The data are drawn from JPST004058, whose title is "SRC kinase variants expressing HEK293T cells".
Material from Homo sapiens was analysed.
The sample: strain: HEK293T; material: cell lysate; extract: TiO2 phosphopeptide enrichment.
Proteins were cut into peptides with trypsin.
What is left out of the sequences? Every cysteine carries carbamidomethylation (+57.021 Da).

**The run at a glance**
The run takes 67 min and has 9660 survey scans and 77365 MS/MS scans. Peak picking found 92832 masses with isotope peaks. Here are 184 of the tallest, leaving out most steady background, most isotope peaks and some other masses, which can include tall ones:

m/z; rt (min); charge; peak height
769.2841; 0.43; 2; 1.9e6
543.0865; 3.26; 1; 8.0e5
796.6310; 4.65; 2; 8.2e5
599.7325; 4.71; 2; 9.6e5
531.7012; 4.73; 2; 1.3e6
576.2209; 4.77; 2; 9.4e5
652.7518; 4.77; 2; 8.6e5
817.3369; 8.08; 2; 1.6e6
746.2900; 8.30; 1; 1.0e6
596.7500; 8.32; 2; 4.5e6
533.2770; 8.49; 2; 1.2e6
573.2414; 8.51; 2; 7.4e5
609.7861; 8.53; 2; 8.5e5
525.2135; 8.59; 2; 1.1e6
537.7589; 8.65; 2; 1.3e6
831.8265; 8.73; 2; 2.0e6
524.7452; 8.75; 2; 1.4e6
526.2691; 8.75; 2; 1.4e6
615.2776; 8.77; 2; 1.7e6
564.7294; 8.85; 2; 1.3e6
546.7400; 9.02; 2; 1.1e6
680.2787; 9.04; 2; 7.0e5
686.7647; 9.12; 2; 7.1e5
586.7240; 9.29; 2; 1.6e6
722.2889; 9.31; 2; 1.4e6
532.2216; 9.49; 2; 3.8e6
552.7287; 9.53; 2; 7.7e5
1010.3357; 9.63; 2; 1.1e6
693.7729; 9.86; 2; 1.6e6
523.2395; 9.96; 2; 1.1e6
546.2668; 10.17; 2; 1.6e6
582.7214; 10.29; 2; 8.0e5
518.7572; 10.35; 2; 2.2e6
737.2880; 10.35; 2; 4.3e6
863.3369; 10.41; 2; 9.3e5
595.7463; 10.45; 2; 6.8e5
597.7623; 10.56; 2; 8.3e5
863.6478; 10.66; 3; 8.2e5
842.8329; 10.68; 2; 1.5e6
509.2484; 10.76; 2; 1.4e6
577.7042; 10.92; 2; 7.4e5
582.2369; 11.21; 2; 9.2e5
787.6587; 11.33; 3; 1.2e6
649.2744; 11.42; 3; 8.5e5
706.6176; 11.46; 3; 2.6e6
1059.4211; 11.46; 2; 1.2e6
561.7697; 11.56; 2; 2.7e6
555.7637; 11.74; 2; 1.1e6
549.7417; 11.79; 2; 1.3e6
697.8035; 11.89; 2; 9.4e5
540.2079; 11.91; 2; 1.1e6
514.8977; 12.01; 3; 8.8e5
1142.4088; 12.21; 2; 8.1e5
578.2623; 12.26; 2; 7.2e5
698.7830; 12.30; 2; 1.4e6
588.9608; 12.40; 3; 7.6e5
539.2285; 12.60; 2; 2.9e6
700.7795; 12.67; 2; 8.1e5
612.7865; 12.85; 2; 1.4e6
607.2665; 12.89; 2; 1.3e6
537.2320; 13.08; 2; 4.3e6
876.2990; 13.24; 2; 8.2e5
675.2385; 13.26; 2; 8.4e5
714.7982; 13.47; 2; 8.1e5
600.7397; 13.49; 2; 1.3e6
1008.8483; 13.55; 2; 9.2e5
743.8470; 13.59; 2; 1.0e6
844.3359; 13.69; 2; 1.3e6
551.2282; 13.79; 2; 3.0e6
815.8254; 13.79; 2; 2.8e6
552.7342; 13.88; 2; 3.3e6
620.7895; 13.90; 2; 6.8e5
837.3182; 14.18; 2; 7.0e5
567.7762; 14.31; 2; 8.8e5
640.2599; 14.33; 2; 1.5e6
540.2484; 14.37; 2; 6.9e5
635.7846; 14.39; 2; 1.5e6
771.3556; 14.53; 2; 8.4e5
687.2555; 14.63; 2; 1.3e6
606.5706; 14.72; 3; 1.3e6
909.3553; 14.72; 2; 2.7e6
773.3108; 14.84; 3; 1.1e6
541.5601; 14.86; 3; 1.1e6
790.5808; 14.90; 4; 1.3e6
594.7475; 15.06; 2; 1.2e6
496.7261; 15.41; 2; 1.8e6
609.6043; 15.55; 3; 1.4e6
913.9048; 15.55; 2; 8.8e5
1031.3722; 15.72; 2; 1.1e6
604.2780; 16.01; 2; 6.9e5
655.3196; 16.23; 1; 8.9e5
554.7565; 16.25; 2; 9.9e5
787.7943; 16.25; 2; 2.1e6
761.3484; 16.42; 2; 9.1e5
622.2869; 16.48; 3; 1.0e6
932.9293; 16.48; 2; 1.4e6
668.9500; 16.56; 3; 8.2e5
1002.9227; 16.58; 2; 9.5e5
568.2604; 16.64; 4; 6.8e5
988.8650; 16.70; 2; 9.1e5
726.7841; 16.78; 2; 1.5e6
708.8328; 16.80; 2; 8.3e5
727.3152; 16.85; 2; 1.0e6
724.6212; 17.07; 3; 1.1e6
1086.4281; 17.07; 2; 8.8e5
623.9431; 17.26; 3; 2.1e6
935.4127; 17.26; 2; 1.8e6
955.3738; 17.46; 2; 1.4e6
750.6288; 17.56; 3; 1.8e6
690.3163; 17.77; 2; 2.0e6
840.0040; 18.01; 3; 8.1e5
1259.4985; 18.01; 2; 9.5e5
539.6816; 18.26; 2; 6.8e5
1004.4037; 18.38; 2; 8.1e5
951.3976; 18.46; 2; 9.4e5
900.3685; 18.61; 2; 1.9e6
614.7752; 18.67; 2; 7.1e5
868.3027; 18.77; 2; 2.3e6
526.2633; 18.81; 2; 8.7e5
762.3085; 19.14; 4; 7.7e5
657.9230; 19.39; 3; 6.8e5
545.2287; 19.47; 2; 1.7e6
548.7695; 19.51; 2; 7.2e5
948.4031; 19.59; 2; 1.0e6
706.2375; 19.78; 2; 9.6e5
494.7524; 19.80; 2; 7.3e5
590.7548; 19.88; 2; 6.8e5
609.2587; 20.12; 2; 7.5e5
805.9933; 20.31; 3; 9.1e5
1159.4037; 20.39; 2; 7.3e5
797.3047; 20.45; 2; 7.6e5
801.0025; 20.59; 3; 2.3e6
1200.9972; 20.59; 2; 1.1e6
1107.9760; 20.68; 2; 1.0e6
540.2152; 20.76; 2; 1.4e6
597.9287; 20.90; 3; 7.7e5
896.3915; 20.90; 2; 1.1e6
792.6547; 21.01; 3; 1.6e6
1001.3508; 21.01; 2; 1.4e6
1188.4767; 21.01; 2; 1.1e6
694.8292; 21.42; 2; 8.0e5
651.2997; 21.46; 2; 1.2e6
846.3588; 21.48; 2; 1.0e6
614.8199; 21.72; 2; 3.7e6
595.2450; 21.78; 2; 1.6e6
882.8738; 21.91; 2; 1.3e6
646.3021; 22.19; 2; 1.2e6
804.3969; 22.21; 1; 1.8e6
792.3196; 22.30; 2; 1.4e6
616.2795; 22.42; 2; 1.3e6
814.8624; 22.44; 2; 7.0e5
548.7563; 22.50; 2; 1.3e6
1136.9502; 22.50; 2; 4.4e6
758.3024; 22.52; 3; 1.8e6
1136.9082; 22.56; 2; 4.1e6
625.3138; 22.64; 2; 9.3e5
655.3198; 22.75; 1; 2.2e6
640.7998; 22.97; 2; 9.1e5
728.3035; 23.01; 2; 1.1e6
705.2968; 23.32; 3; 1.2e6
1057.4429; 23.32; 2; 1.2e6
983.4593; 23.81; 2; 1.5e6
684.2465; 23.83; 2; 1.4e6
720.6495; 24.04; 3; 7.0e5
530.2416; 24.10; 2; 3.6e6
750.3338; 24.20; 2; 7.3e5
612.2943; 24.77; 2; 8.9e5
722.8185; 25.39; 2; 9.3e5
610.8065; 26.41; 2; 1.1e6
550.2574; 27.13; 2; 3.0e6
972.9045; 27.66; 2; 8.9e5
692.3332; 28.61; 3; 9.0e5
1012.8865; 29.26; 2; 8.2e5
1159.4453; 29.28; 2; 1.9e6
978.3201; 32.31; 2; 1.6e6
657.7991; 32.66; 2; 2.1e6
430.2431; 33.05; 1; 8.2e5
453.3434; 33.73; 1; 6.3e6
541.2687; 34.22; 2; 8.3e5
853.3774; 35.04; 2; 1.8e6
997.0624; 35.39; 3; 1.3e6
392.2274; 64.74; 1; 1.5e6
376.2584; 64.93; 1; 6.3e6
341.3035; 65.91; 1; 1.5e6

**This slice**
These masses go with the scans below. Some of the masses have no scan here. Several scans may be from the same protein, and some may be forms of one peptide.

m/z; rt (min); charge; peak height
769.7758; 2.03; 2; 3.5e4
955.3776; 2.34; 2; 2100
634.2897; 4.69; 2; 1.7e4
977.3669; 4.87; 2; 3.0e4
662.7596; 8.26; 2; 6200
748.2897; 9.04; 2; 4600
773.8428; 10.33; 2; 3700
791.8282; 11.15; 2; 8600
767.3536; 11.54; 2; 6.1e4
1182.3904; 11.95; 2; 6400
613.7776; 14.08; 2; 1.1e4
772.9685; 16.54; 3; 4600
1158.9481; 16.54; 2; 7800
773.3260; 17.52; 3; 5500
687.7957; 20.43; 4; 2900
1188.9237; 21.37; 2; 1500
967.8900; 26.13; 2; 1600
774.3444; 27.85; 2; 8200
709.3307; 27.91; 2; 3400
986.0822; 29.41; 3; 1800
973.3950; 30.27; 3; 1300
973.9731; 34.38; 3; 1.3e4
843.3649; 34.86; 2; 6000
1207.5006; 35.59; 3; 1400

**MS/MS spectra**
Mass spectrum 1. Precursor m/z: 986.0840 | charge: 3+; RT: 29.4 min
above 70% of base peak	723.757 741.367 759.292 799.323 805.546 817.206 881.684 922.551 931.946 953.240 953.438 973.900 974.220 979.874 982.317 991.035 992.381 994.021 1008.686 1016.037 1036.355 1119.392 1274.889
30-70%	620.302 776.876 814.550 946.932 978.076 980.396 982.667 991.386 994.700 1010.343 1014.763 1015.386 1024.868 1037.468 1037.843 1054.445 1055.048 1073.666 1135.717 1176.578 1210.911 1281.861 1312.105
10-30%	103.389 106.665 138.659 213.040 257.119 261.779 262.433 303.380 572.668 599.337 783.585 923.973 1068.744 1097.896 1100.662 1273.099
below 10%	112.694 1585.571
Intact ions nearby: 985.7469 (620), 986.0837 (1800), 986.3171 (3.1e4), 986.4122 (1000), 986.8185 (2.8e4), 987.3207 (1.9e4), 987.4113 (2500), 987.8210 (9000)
Candidate sequences: no reliable match

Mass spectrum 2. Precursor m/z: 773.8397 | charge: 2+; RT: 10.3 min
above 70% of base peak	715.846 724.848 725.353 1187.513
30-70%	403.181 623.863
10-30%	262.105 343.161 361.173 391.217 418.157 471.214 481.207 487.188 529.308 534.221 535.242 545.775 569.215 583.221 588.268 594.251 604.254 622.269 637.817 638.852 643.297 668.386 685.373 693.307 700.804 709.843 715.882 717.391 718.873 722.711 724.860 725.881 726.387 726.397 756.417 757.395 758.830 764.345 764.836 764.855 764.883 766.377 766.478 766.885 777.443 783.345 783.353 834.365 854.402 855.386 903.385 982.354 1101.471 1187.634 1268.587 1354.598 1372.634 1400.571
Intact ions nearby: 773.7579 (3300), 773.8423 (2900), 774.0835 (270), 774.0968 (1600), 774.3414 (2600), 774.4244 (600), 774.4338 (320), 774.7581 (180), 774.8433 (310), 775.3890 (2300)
Candidate sequences:
1. SSSVSSSAASS[+79.9663]PERK (0.90)
2. SSSVSSSAAS[+79.9663]SPERK (0.10)
The fragments leave the site open.
Peak identities (first sequence):
529.308 y4
783.345 y6
643.297 y12++
1372.634 y13
262.105 b3
361.173 b4
535.242 b6
622.269 b7
693.307 b8
764.345 b9
1400.571 b14
685.373 y6-H3PO4
1354.598 y13-H2O
637.817 y13-H3PO4++
343.161 b4-H2O
604.254 b7-H2O
724.848 prec-H3PO4++
764.836 prec-H2O++
725.353 prec-H3PO4++ 13C

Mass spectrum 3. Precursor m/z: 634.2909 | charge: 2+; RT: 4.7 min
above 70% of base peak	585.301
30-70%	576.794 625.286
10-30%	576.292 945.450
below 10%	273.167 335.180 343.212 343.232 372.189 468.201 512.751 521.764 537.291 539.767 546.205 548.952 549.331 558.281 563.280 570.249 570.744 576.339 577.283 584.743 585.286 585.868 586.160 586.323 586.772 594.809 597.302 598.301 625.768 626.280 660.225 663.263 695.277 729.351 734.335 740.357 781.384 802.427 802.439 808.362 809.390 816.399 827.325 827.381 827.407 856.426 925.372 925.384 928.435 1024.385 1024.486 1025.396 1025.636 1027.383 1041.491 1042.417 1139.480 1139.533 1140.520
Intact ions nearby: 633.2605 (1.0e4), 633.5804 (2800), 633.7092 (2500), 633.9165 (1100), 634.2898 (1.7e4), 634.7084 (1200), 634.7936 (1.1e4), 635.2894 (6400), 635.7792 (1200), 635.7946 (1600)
Candidate sequences:
1. KPQSS[+79.9663]STEPAR (0.45)
2. KPQSSS[+79.9663]TEPAR (0.40)
3. KPQSSST[+79.9663]EPAR (0.05)
The fragments leave the site open.
Peak identities (first sequence):
343.212 y3
827.325 y7
1042.417 y9
1139.480 y10
570.249 y10++
695.277 b6
925.372 b8
729.351 y7-H3PO4
816.399 y8-H3PO4
1025.396 y9-NH3
1041.491 y10-H3PO4
597.302 b6-H3PO4
827.381 b8-H3PO4
585.301 prec-H3PO4++
625.286 prec-H2O++
625.768 prec-NH3++

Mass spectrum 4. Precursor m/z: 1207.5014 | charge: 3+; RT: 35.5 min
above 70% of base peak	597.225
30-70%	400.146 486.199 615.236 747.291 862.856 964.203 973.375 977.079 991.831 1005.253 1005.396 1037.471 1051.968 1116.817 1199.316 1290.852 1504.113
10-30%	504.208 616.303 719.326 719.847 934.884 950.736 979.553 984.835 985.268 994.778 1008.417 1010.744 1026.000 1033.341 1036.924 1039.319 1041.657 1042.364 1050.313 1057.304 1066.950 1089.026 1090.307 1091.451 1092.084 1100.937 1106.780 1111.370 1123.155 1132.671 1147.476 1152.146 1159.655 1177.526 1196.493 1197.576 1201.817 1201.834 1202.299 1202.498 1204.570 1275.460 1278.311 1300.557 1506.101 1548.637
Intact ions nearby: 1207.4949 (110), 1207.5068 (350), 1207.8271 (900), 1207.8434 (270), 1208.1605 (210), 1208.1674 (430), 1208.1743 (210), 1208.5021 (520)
Candidate sequences:
1. [-17.0265]-QGSGSSQPMEVQEGYGFGSGDDPY[+79.9663]SSAEPHVSGVK (0.40)
2. [-17.0265]-QGSGSSQPMEVQEGYGFGSGDDPYSS[+79.9663]AEPHVSGVK (0.10)
3. [-17.0265]-QGSGSSQPMEVQEGYGFGSGDDPYSSAEPHVS[+79.9663]GVK (0.05)
4. [-17.0265]-QGSGSSQPMEVQEGYGFGSGDDPYS[+79.9663]SAEPHVSGVK (0.05)
The fragments leave the site open.
Peak identities (first sequence):
719.326 y13++
862.856 y16++
934.884 y18++
1008.417 y19++
1036.924 y20++
400.146 b5
615.236 b7
1548.637 b15
1202.498 y23-H2O++
597.225 b7-H2O
1201.817 prec-NH3+++
486.199 internal QPME

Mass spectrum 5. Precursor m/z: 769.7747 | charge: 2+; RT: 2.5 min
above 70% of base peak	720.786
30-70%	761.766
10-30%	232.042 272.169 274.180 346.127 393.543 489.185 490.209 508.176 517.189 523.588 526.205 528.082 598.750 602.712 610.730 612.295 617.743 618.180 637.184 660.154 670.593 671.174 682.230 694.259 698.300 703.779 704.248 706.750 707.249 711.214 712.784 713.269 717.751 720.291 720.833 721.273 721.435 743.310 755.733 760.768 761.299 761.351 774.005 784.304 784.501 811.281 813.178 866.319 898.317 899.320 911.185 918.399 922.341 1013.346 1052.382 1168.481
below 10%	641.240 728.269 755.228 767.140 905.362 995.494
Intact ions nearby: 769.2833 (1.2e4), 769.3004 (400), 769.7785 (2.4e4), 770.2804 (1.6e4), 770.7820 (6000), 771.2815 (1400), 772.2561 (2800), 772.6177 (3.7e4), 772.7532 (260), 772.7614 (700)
Candidate sequences: no peptide assigned

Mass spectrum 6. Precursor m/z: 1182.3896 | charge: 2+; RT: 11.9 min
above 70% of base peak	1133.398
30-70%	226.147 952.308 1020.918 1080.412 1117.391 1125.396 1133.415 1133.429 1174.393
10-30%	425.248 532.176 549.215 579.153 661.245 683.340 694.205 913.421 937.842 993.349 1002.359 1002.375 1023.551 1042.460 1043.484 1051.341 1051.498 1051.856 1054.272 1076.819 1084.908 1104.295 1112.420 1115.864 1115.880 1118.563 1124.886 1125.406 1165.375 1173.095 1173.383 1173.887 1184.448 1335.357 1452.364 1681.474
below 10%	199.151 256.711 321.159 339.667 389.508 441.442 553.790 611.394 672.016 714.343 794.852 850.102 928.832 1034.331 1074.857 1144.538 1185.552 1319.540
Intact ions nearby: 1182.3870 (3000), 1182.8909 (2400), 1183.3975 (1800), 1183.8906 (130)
Candidate sequences:
1. KPAQEETEETS[+79.9663]S[+79.9663]QES[+79.9663]AEED (0.30)
2. KPAQEETEET[+79.9663]SS[+79.9663]QES[+79.9663]AEED (0.25)
3. KPAQEETEET[+79.9663]S[+79.9663]SQES[+79.9663]AEED (0.20)
4. KPAQEETEET[+79.9663]S[+79.9663]S[+79.9663]QESAEED (0.05)
The fragments leave the site open.
Peak identities (first sequence):
1054.272 y8
425.248 b4
683.340 b6
913.421 b8
1042.460 b9
1051.341 b17++
1115.864 b18++
532.176 y5-H3PO4
937.842 b16-H3PO4++
1002.359 b17-H3PO4++
1133.398 prec-H3PO4++
1173.383 prec-H2O++
1173.887 prec-NH3++
1174.393 prec-NH3++ 13C

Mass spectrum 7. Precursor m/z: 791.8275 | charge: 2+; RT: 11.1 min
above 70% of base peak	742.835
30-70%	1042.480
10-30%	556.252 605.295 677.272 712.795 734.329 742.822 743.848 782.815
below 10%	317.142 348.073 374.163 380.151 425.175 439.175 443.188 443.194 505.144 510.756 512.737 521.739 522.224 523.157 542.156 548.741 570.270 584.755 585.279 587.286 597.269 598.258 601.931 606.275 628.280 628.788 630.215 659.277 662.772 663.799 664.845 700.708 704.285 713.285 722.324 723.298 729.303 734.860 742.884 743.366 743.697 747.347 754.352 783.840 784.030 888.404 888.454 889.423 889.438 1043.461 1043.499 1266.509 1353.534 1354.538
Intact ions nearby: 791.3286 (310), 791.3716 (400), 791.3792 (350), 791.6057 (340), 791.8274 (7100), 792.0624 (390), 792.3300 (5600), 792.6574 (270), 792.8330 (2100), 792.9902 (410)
Candidate sequences:
1. SAASGS[+79.9663]PGPGEGSAGGEK (0.90)
Peak identities:
605.295 y7
734.329 y8
888.404 y10
1042.480 y12
521.739 y12++
1266.509 y14
1353.534 y15
677.272 y15++
712.795 y16++
317.142 b4
374.163 b5
587.286 y7-H2O
512.737 y12-H2O++
556.252 y13-H3PO4++
584.755 y14-H3PO4++
628.280 y15-H3PO4++
663.799 y16-H3PO4++
704.285 y16-NH3++
443.188 b6-H3PO4
523.157 b6-H2O
597.269 b8-H3PO4
742.835 prec-H3PO4++
782.815 prec-H2O++
628.788 y15-H3PO4++ 13C
1354.538 y15 13C

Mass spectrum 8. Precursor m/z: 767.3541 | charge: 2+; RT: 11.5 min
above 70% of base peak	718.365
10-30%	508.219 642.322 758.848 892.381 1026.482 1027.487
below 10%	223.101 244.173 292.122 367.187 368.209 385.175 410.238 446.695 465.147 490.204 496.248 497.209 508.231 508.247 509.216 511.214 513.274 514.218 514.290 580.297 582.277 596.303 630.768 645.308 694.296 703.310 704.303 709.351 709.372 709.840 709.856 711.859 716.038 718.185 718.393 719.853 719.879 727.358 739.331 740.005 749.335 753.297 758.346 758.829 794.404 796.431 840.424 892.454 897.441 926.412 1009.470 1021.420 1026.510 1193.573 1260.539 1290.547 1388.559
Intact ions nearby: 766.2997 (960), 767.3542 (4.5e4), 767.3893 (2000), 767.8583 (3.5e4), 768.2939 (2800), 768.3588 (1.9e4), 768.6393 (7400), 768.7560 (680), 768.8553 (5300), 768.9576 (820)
Candidate sequences:
1. KQQQEPTGEPS[+79.9663]PK (0.99)
Peak identities:
508.219 y4
892.381 y8
446.695 y8++
1021.420 y9
511.214 y9++
703.310 y12++
513.274 b4
642.322 b5
840.424 b7
897.441 b8
1026.482 b9
1290.547 b11
694.296 b12++
410.238 y4-H3PO4
490.204 y4-H2O
596.303 y6-H3PO4
794.404 y8-H3PO4
1260.539 y11-NH3
630.768 y11-NH3++
1388.559 y12-NH3
496.248 b4-NH3
1009.470 b9-NH3
645.308 b12-H3PO4++
718.365 prec-H3PO4++
758.346 prec-H2O++
758.829 prec-NH3++
385.175 internal EPTG

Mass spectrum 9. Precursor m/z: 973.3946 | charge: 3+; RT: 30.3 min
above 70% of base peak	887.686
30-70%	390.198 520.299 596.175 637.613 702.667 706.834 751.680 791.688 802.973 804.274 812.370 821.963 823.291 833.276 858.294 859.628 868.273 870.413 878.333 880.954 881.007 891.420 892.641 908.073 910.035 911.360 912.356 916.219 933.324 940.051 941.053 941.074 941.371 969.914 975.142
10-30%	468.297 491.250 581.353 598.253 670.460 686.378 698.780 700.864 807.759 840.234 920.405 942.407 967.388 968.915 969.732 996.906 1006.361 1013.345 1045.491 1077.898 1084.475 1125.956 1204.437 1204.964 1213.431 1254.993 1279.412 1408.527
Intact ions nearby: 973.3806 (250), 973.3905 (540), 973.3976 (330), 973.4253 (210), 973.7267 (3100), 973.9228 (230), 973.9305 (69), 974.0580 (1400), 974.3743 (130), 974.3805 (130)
Candidate sequences:
1. ADAPDAGAQS[+79.9663]DSELPS[+79.9663]YHQNDVSLDR (0.30)
2. ADAPDAGAQSDS[+79.9663]ELPS[+79.9663]YHQNDVSLDR (0.10)
3. ADAPDAGAQS[+79.9663]DSELPSYHQNDVS[+79.9663]LDR (0.05)
4. ADAPDAGAQS[+79.9663]DSELPSY[+79.9663]HQNDVSLDR (0.05)
The fragments leave the site open.
Peak identities (first sequence):
812.370 y13++
920.405 y15++
887.686 y23+++
598.253 b7
1408.527 b14
698.780 y11-NH3++
706.834 y12-H3PO4++
968.915 y16-H2O++
967.388 prec-H2O+++

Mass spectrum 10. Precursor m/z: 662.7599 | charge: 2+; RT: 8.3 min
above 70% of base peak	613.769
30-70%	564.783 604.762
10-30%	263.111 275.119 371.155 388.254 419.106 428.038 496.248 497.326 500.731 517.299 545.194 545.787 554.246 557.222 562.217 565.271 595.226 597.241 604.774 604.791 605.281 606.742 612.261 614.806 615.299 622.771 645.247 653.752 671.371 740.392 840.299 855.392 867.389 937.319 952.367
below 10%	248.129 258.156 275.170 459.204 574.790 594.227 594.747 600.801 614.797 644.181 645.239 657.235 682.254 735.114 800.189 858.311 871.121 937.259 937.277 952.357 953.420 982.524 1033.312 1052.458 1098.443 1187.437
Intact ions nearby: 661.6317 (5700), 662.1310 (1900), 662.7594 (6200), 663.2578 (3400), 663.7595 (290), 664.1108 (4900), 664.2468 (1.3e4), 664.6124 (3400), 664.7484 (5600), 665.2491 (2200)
Candidate sequences:
1. HHNS[+79.9663]T[+79.9663]AELQK (0.99)
Peak identities:
275.170 y2
388.254 y3
517.299 y4
1187.437 y9
594.227 y9++
937.259 b7
671.371 y6-H3PO4
371.155 b3-H2O
952.367 b8-H3PO4
1033.312 b8-NH3
613.769 prec-H3PO4++
653.752 prec-H2O++
419.106 internal HNS[+79.9663]

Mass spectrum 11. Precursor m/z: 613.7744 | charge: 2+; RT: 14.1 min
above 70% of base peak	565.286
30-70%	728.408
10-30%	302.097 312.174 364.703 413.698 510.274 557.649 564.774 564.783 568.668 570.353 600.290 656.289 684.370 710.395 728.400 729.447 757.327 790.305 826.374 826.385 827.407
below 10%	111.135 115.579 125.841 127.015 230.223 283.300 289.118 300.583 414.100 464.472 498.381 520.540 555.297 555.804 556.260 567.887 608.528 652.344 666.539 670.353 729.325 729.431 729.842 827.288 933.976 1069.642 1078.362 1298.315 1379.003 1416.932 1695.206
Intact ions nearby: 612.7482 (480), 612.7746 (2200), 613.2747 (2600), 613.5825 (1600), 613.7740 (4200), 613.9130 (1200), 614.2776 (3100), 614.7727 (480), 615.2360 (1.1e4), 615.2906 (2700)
Candidate sequences:
1. DADVPGTS[+79.9663]TRK (0.45)
2. DADVPGTST[+79.9663]RK (0.35)
3. DADVPGT[+79.9663]STRK (0.15)
The fragments leave the site open.
Peak identities (first sequence):
729.325 y6
826.385 y7
413.698 y7++
556.260 y10++
302.097 b3
656.289 b7
728.408 y7-H3PO4
364.703 y7-H3PO4++
826.374 b9-H3PO4
564.783 prec-H3PO4++

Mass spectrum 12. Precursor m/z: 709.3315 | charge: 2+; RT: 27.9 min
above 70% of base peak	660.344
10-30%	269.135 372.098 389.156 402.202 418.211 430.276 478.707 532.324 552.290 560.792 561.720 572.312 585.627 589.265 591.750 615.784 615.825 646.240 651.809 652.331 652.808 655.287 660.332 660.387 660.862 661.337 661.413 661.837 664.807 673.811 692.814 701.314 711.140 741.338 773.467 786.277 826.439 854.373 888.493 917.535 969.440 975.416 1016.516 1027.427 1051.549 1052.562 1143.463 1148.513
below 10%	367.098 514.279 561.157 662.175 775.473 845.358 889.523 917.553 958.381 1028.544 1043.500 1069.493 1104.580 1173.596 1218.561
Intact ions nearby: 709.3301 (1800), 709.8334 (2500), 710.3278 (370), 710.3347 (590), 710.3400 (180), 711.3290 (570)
Candidate sequences:
1. AQS[+79.9663]YDIQAWKK (0.95)
Peak identities:
532.324 y4
660.387 y5
773.467 y6
888.493 y7
1051.549 y8
1218.561 y9
673.811 y10++
367.098 b3
1143.463 b9
560.792 y9-H3PO4++
664.807 y10-H2O++
660.344 prec-H3PO4++
514.279 internal QAWK

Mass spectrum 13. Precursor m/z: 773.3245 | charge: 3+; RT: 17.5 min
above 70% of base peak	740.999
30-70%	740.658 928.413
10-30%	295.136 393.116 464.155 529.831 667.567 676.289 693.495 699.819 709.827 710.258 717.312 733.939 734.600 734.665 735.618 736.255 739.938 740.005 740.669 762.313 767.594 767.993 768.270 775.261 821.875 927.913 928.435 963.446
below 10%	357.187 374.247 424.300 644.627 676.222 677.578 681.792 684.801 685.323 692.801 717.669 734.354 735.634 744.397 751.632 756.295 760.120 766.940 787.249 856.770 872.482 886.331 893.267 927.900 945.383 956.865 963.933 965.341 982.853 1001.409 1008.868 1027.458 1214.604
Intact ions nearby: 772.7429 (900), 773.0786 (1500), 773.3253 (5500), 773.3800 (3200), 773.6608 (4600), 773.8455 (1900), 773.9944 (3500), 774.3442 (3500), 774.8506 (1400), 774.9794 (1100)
Candidate sequences:
1. S[+79.9663]PQAPDPEEEENRDSQQPGK (0.60)
Peak identities:
821.875 y14++
927.913 y16++
963.446 y17++
1027.458 y18++
393.116 b3
464.155 b4
676.222 b6
699.819 y12-H2O++
295.136 b3-H3PO4
740.669 prec-H3PO4+++
928.413 y16++ 13C

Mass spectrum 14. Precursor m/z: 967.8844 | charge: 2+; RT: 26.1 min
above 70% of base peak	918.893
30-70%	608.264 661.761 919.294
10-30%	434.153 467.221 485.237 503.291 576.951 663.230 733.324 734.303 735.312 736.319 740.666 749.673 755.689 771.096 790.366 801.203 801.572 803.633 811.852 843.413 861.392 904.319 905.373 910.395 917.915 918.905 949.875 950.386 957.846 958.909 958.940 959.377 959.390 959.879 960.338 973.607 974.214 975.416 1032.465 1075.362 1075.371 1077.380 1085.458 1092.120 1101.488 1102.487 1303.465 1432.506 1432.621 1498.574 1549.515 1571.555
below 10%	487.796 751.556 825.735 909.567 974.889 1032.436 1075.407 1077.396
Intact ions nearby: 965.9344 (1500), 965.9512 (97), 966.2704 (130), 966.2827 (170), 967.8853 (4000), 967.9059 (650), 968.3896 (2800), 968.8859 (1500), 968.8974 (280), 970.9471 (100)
Candidate sequences:
1. AGSISSEEVDGS[+79.9663]QGNMMR (0.90)
Peak identities:
608.264 y5
736.319 y6
960.338 y8
1075.371 y9
1303.465 y11
1432.506 y12
975.416 b10
1032.436 b11
1498.574 b15
485.237 b6-H2O
1101.488 b12-H3PO4
918.893 prec-H3PO4++
959.377 prec-NH3++
434.153 internal GNMM
959.879 prec-NH3++ 13C
1102.487 b12-H3PO4 13C

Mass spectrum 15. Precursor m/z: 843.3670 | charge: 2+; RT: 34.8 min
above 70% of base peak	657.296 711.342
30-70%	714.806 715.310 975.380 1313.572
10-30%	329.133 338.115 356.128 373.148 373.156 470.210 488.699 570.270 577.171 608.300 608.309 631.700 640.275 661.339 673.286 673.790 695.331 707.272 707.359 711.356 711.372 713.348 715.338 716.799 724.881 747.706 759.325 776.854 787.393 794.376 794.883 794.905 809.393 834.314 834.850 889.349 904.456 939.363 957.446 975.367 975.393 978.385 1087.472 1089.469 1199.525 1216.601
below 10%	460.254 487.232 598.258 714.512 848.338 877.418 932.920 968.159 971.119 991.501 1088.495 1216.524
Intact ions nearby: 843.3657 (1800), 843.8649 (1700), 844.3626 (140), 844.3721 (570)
Candidate sequences:
1. WADPQISESNFS[+79.9663]PK (0.90)
2. WADPQISES[+79.9663]NFSPK (0.05)
The fragments leave the site open.
Peak identities (first sequence):
975.380 y8
1216.524 y10
1313.572 y11
657.296 y11++
714.806 y12++
373.148 b3
470.210 b4
598.258 b5
711.342 b6
460.254 y4-H3PO4
661.339 y6-H3PO4
877.418 y8-H3PO4
608.300 y11-H3PO4++
570.270 a5
794.376 prec-H3PO4++
834.850 prec-NH3++
715.310 y12++ 13C
794.883 prec-H3PO4++ 13C

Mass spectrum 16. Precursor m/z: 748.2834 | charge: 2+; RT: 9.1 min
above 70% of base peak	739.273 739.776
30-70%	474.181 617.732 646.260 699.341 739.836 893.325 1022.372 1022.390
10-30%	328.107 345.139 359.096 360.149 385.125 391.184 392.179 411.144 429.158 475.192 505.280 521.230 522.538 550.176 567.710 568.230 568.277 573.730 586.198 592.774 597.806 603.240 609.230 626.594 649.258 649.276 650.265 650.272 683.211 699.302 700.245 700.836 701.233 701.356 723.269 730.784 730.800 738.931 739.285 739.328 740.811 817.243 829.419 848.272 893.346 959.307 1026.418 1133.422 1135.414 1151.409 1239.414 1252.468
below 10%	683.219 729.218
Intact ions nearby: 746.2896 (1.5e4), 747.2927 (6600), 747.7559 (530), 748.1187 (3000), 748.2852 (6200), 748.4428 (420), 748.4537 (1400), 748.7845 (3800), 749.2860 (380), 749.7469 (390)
Candidate sequences:
1. QDTEEDEEEDEK (0.99)
Peak identities:
391.184 y3
649.276 y5
893.346 y7
1022.372 y8
1151.409 y9
1252.468 y10
345.139 b3
474.181 b4
1133.422 y9-H2O
567.710 y9-NH3++
617.732 y10-H2O++
586.198 b5-NH3
700.245 b6-H2O
701.233 b6-NH3
959.307 b8-NH3
739.273 prec-H2O++
739.776 prec-NH3++

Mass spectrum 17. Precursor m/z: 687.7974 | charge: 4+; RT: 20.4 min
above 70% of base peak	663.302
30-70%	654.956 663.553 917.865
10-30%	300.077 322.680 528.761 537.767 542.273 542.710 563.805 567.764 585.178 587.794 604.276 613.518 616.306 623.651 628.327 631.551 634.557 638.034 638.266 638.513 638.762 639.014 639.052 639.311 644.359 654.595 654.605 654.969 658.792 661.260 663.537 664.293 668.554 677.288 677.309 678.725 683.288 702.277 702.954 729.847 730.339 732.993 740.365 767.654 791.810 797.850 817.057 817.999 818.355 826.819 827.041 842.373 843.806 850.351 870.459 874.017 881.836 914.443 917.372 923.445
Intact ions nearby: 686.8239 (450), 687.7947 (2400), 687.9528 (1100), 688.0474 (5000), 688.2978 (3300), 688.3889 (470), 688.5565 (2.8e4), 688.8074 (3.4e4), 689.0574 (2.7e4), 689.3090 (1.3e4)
Candidate sequences:
1. KAPSAS[+79.9663]DSDSKADS[+79.9663]DGAKPEPVAMAR (0.25)
2. KAPS[+79.9663]ASDSDSKADS[+79.9663]DGAKPEPVAMAR (0.20)
3. KAPSASDSDS[+79.9663]KADS[+79.9663]DGAKPEPVAMAR (0.15)
4. KAPSASDS[+79.9663]DSKADS[+79.9663]DGAKPEPVAMAR (0.10)
The fragments leave the site open.
Peak identities (first sequence):
644.359 y6
322.680 y6++
870.459 y8
563.805 y11++
797.850 y15++
817.999 y23+++
850.351 y24+++
874.017 y25+++
702.277 b20+++
767.654 b22+++
639.311 b7-H3PO4
528.761 b11-H3PO4++
826.819 b17-H3PO4++
663.302 prec-H3PO4++++
683.288 prec-H2O++++
663.553 prec-H3PO4++++ 13C

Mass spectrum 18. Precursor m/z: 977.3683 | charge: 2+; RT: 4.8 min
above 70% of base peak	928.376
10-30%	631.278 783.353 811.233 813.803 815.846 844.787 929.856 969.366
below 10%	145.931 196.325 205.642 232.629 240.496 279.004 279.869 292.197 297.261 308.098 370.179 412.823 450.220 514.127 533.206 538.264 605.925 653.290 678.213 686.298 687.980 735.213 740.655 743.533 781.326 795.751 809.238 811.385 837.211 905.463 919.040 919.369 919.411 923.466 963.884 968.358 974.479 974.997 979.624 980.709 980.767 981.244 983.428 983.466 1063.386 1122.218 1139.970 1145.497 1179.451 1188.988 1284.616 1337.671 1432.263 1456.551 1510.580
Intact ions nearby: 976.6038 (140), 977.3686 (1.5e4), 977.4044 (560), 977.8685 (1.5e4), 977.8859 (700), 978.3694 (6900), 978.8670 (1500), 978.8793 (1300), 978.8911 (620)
Candidate sequences: no confident match

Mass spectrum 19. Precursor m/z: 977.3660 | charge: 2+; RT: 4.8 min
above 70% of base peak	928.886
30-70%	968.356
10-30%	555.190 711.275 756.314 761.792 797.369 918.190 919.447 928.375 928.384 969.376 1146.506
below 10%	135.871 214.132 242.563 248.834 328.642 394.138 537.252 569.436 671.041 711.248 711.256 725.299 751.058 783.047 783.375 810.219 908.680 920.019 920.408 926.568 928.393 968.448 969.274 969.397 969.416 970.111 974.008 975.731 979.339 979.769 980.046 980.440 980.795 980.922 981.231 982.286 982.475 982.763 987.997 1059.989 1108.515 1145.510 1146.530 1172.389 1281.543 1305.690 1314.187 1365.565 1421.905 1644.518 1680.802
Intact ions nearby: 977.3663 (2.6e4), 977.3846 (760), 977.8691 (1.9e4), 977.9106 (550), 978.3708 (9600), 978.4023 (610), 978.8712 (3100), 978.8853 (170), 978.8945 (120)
Candidate sequences:
1. RGS[+79.9663]SSSS[+79.9663]PEHSASSDSTK (0.20)
2. RGSSS[+79.9663]SS[+79.9663]PEHSASSDSTK (0.20)
3. RGSS[+79.9663]SSS[+79.9663]PEHSASSDSTK (0.15)
4. RGSSSS[+79.9663]S[+79.9663]PEHSASSDSTK (0.10)
The fragments leave the site open.
Peak identities (first sequence):
537.252 y5
1145.510 y11
214.132 b2
555.190 b5
1172.389 b10
711.248 b7-H3PO4
928.375 prec-H3PO4++
968.356 prec-H2O++

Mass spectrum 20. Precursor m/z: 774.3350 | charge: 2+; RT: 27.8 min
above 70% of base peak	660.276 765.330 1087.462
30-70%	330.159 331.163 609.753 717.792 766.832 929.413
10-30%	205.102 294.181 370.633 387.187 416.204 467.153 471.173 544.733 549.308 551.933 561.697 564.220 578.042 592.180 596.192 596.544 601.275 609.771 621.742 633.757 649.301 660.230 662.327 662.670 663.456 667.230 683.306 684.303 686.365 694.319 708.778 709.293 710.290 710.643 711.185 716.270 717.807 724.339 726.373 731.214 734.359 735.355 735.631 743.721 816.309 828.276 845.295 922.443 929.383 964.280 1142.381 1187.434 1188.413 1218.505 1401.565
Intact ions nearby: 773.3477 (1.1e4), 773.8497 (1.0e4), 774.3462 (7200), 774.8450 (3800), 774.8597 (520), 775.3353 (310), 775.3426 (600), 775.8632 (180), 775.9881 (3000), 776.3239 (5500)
Candidate sequences:
1. IDTMGTY[+79.9663]HGMTLK (0.99)
Peak identities:
549.308 y5
686.365 y6
929.383 y7
1087.462 y9
1218.505 y10
609.753 y10++
660.276 y11++
717.792 y12++
1187.434 b10
1401.565 b12
708.778 y12-H2O++
709.293 y12-NH3++
601.275 b6-H2O
765.330 prec-H2O++

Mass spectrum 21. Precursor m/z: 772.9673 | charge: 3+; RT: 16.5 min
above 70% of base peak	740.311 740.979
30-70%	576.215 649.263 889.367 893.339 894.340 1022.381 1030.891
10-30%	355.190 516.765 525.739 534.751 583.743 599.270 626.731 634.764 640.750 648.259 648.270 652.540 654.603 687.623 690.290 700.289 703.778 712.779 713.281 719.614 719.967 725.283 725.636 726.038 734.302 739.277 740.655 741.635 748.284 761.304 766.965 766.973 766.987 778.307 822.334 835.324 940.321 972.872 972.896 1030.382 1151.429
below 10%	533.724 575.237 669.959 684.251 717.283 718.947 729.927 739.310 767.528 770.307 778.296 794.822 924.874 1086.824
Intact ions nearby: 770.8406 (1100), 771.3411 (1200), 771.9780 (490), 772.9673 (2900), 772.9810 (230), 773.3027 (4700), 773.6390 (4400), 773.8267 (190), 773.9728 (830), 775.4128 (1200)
Compared with scan 16, the neutral mass is about 821.33 Da heavier. Shared peaks include that scan's y5, y7, y8 and y9.
Candidate sequences:
1. GSLDS[+79.9663]PGKQDTEEDEEEDEK (0.98)
Peak identities:
649.263 y5
778.307 y6
893.339 y7
1022.381 y8
1151.429 y9
576.215 y9++
626.731 y10++
684.251 y11++
748.284 y12++
889.367 y15++
972.872 y16++
1030.382 y17++
822.334 b8
583.743 b11++
648.259 b12++
712.779 b13++
770.307 b14++
739.277 y12-H2O++
534.751 b11-H3PO4++
575.237 b11-NH3++
599.270 b12-H3PO4++
703.778 b13-H2O++
761.304 b14-H2O++
740.311 prec-H3PO4+++
766.965 prec-H2O+++
713.281 b13++ 13C
1030.891 y17++ 13C

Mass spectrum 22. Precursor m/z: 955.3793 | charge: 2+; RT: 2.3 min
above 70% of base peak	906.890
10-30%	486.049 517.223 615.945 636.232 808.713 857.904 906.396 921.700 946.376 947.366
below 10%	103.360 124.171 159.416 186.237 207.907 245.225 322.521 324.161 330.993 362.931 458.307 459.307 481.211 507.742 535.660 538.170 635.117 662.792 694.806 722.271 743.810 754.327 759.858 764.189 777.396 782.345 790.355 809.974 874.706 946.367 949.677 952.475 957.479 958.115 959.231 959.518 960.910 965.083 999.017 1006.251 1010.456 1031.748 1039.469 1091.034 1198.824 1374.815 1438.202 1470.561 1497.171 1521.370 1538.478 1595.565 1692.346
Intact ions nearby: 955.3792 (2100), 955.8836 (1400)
Candidate sequences:
1. KADSDS[+79.9663]EDKGEES[+79.9663]KPK (0.50)
2. KADS[+79.9663]DS[+79.9663]EDKGEESKPK (0.05)
The fragments leave the site open.
Peak identities (first sequence):
1595.565 y13
517.223 b5
1538.478 b13
906.396 prec-H3PO4++
946.376 prec-H2O++

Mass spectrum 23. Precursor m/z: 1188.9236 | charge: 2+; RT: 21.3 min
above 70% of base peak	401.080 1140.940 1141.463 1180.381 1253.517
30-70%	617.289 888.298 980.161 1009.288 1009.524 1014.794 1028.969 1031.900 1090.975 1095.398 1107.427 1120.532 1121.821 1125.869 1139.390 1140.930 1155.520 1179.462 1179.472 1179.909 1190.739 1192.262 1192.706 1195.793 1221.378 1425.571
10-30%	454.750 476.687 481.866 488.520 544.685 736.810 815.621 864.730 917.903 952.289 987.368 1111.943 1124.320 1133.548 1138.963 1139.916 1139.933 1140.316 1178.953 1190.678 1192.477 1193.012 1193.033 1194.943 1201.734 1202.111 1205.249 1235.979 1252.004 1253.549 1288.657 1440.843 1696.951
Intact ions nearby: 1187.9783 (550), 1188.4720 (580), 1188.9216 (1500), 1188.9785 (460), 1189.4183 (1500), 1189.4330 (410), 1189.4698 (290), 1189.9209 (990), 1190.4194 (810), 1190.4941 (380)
Candidate sequences:
1. HSCS[+79.9663]PMGDGDPEAMEES[+79.9663]PRK (0.35)
2. HS[+79.9663]CSPMGDGDPEAMEES[+79.9663]PRK (0.25)
The fragments leave the site open.
Peak identities (first sequence):
1253.517 y10
1425.571 y12
1009.288 b9
1124.320 b10
1221.378 b11
1139.933 prec-H3PO4++
1179.909 prec-H2O++

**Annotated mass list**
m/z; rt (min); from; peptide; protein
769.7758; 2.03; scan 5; not assigned; -
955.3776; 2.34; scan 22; KADSDS[+79.9663]EDKGEES[+79.9663]KPK (uncertain); CBX1, if the peptide is right
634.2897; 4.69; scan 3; KPQSS[+79.9663]STEPAR (site uncertain); HDGFL2
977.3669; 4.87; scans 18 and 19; RGS[+79.9663]SSSS[+79.9663]PEHSASSDSTK (only a guess); USP36, if the peptide is right
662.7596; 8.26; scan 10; HHNS[+79.9663]T[+79.9663]AELQK; ABCC1
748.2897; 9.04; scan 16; QDTEEDEEEDEK; NUDC
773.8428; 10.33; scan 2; SSSVSSSAASS[+79.9663]PERK (site uncertain); PHIP
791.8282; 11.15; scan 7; SAASGS[+79.9663]PGPGEGSAGGEK; TRIM28
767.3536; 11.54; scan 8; KQQQEPTGEPS[+79.9663]PK; HMGA2
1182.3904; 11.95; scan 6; KPAQEETEETS[+79.9663]S[+79.9663]QES[+79.9663]AEED (site uncertain); HMGA2
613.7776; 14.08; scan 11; DADVPGTS[+79.9663]TRK (site uncertain); PHIP
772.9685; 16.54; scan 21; GSLDS[+79.9663]PGKQDTEEDEEEDEK; NUDC
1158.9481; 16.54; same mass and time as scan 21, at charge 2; GSLDS[+79.9663]PGKQDTEEDEEEDEK; NUDC
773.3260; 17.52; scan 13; S[+79.9663]PQAPDPEEEENRDSQQPGK (uncertain); FANCE, if the peptide is right
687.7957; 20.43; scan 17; KAPSAS[+79.9663]DSDSKADS[+79.9663]DGAKPEPVAMAR (only a guess); HDGFL2, if the peptide is right
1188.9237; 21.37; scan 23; HSCS[+79.9663]PMGDGDPEAMEES[+79.9663]PRK (only a guess); USP36, if the peptide is right
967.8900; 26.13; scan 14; AGSISSEEVDGS[+79.9663]QGNMMR; BOD1L1
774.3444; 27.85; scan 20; IDTMGTY[+79.9663]HGMTLK; CDC73
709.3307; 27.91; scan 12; AQS[+79.9663]YDIQAWKK; PHIP
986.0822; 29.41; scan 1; not assigned; -
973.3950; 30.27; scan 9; ADAPDAGAQS[+79.9663]DSELPS[+79.9663]YHQNDVSLDR (only a guess); GBF1, if the peptide is right
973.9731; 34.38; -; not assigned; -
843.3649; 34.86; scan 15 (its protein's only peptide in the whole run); WADPQISESNFS[+79.9663]PK (site uncertain); NUDT9 (rests on one peptide)
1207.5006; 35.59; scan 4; [-17.0265]-QGSGSSQPMEVQEGYGFGSGDDPY[+79.9663]SSAEPHVSGVK (only a guess); TRIM28, if the peptide is right

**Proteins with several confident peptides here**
- Scans 2, 11 and 12: 3 peptides of PH-interacting protein (PHIP, Q8WWQ0). These scans cover residues 1289-1299, 1313-1323 and 1447-1461 of its 1821 residues.
- Scans 6 and 8: 2 peptides of High mobility group protein HMGI-C (HMGA2, P52926). These scans cover residues 34-46 and 91-109 of its 109 residues.
- Scans 16 and 21: 2 peptides of Nuclear migration protein nudC (NUDC, Q9Y266). These scans cover residues 135-154 of its 331 residues.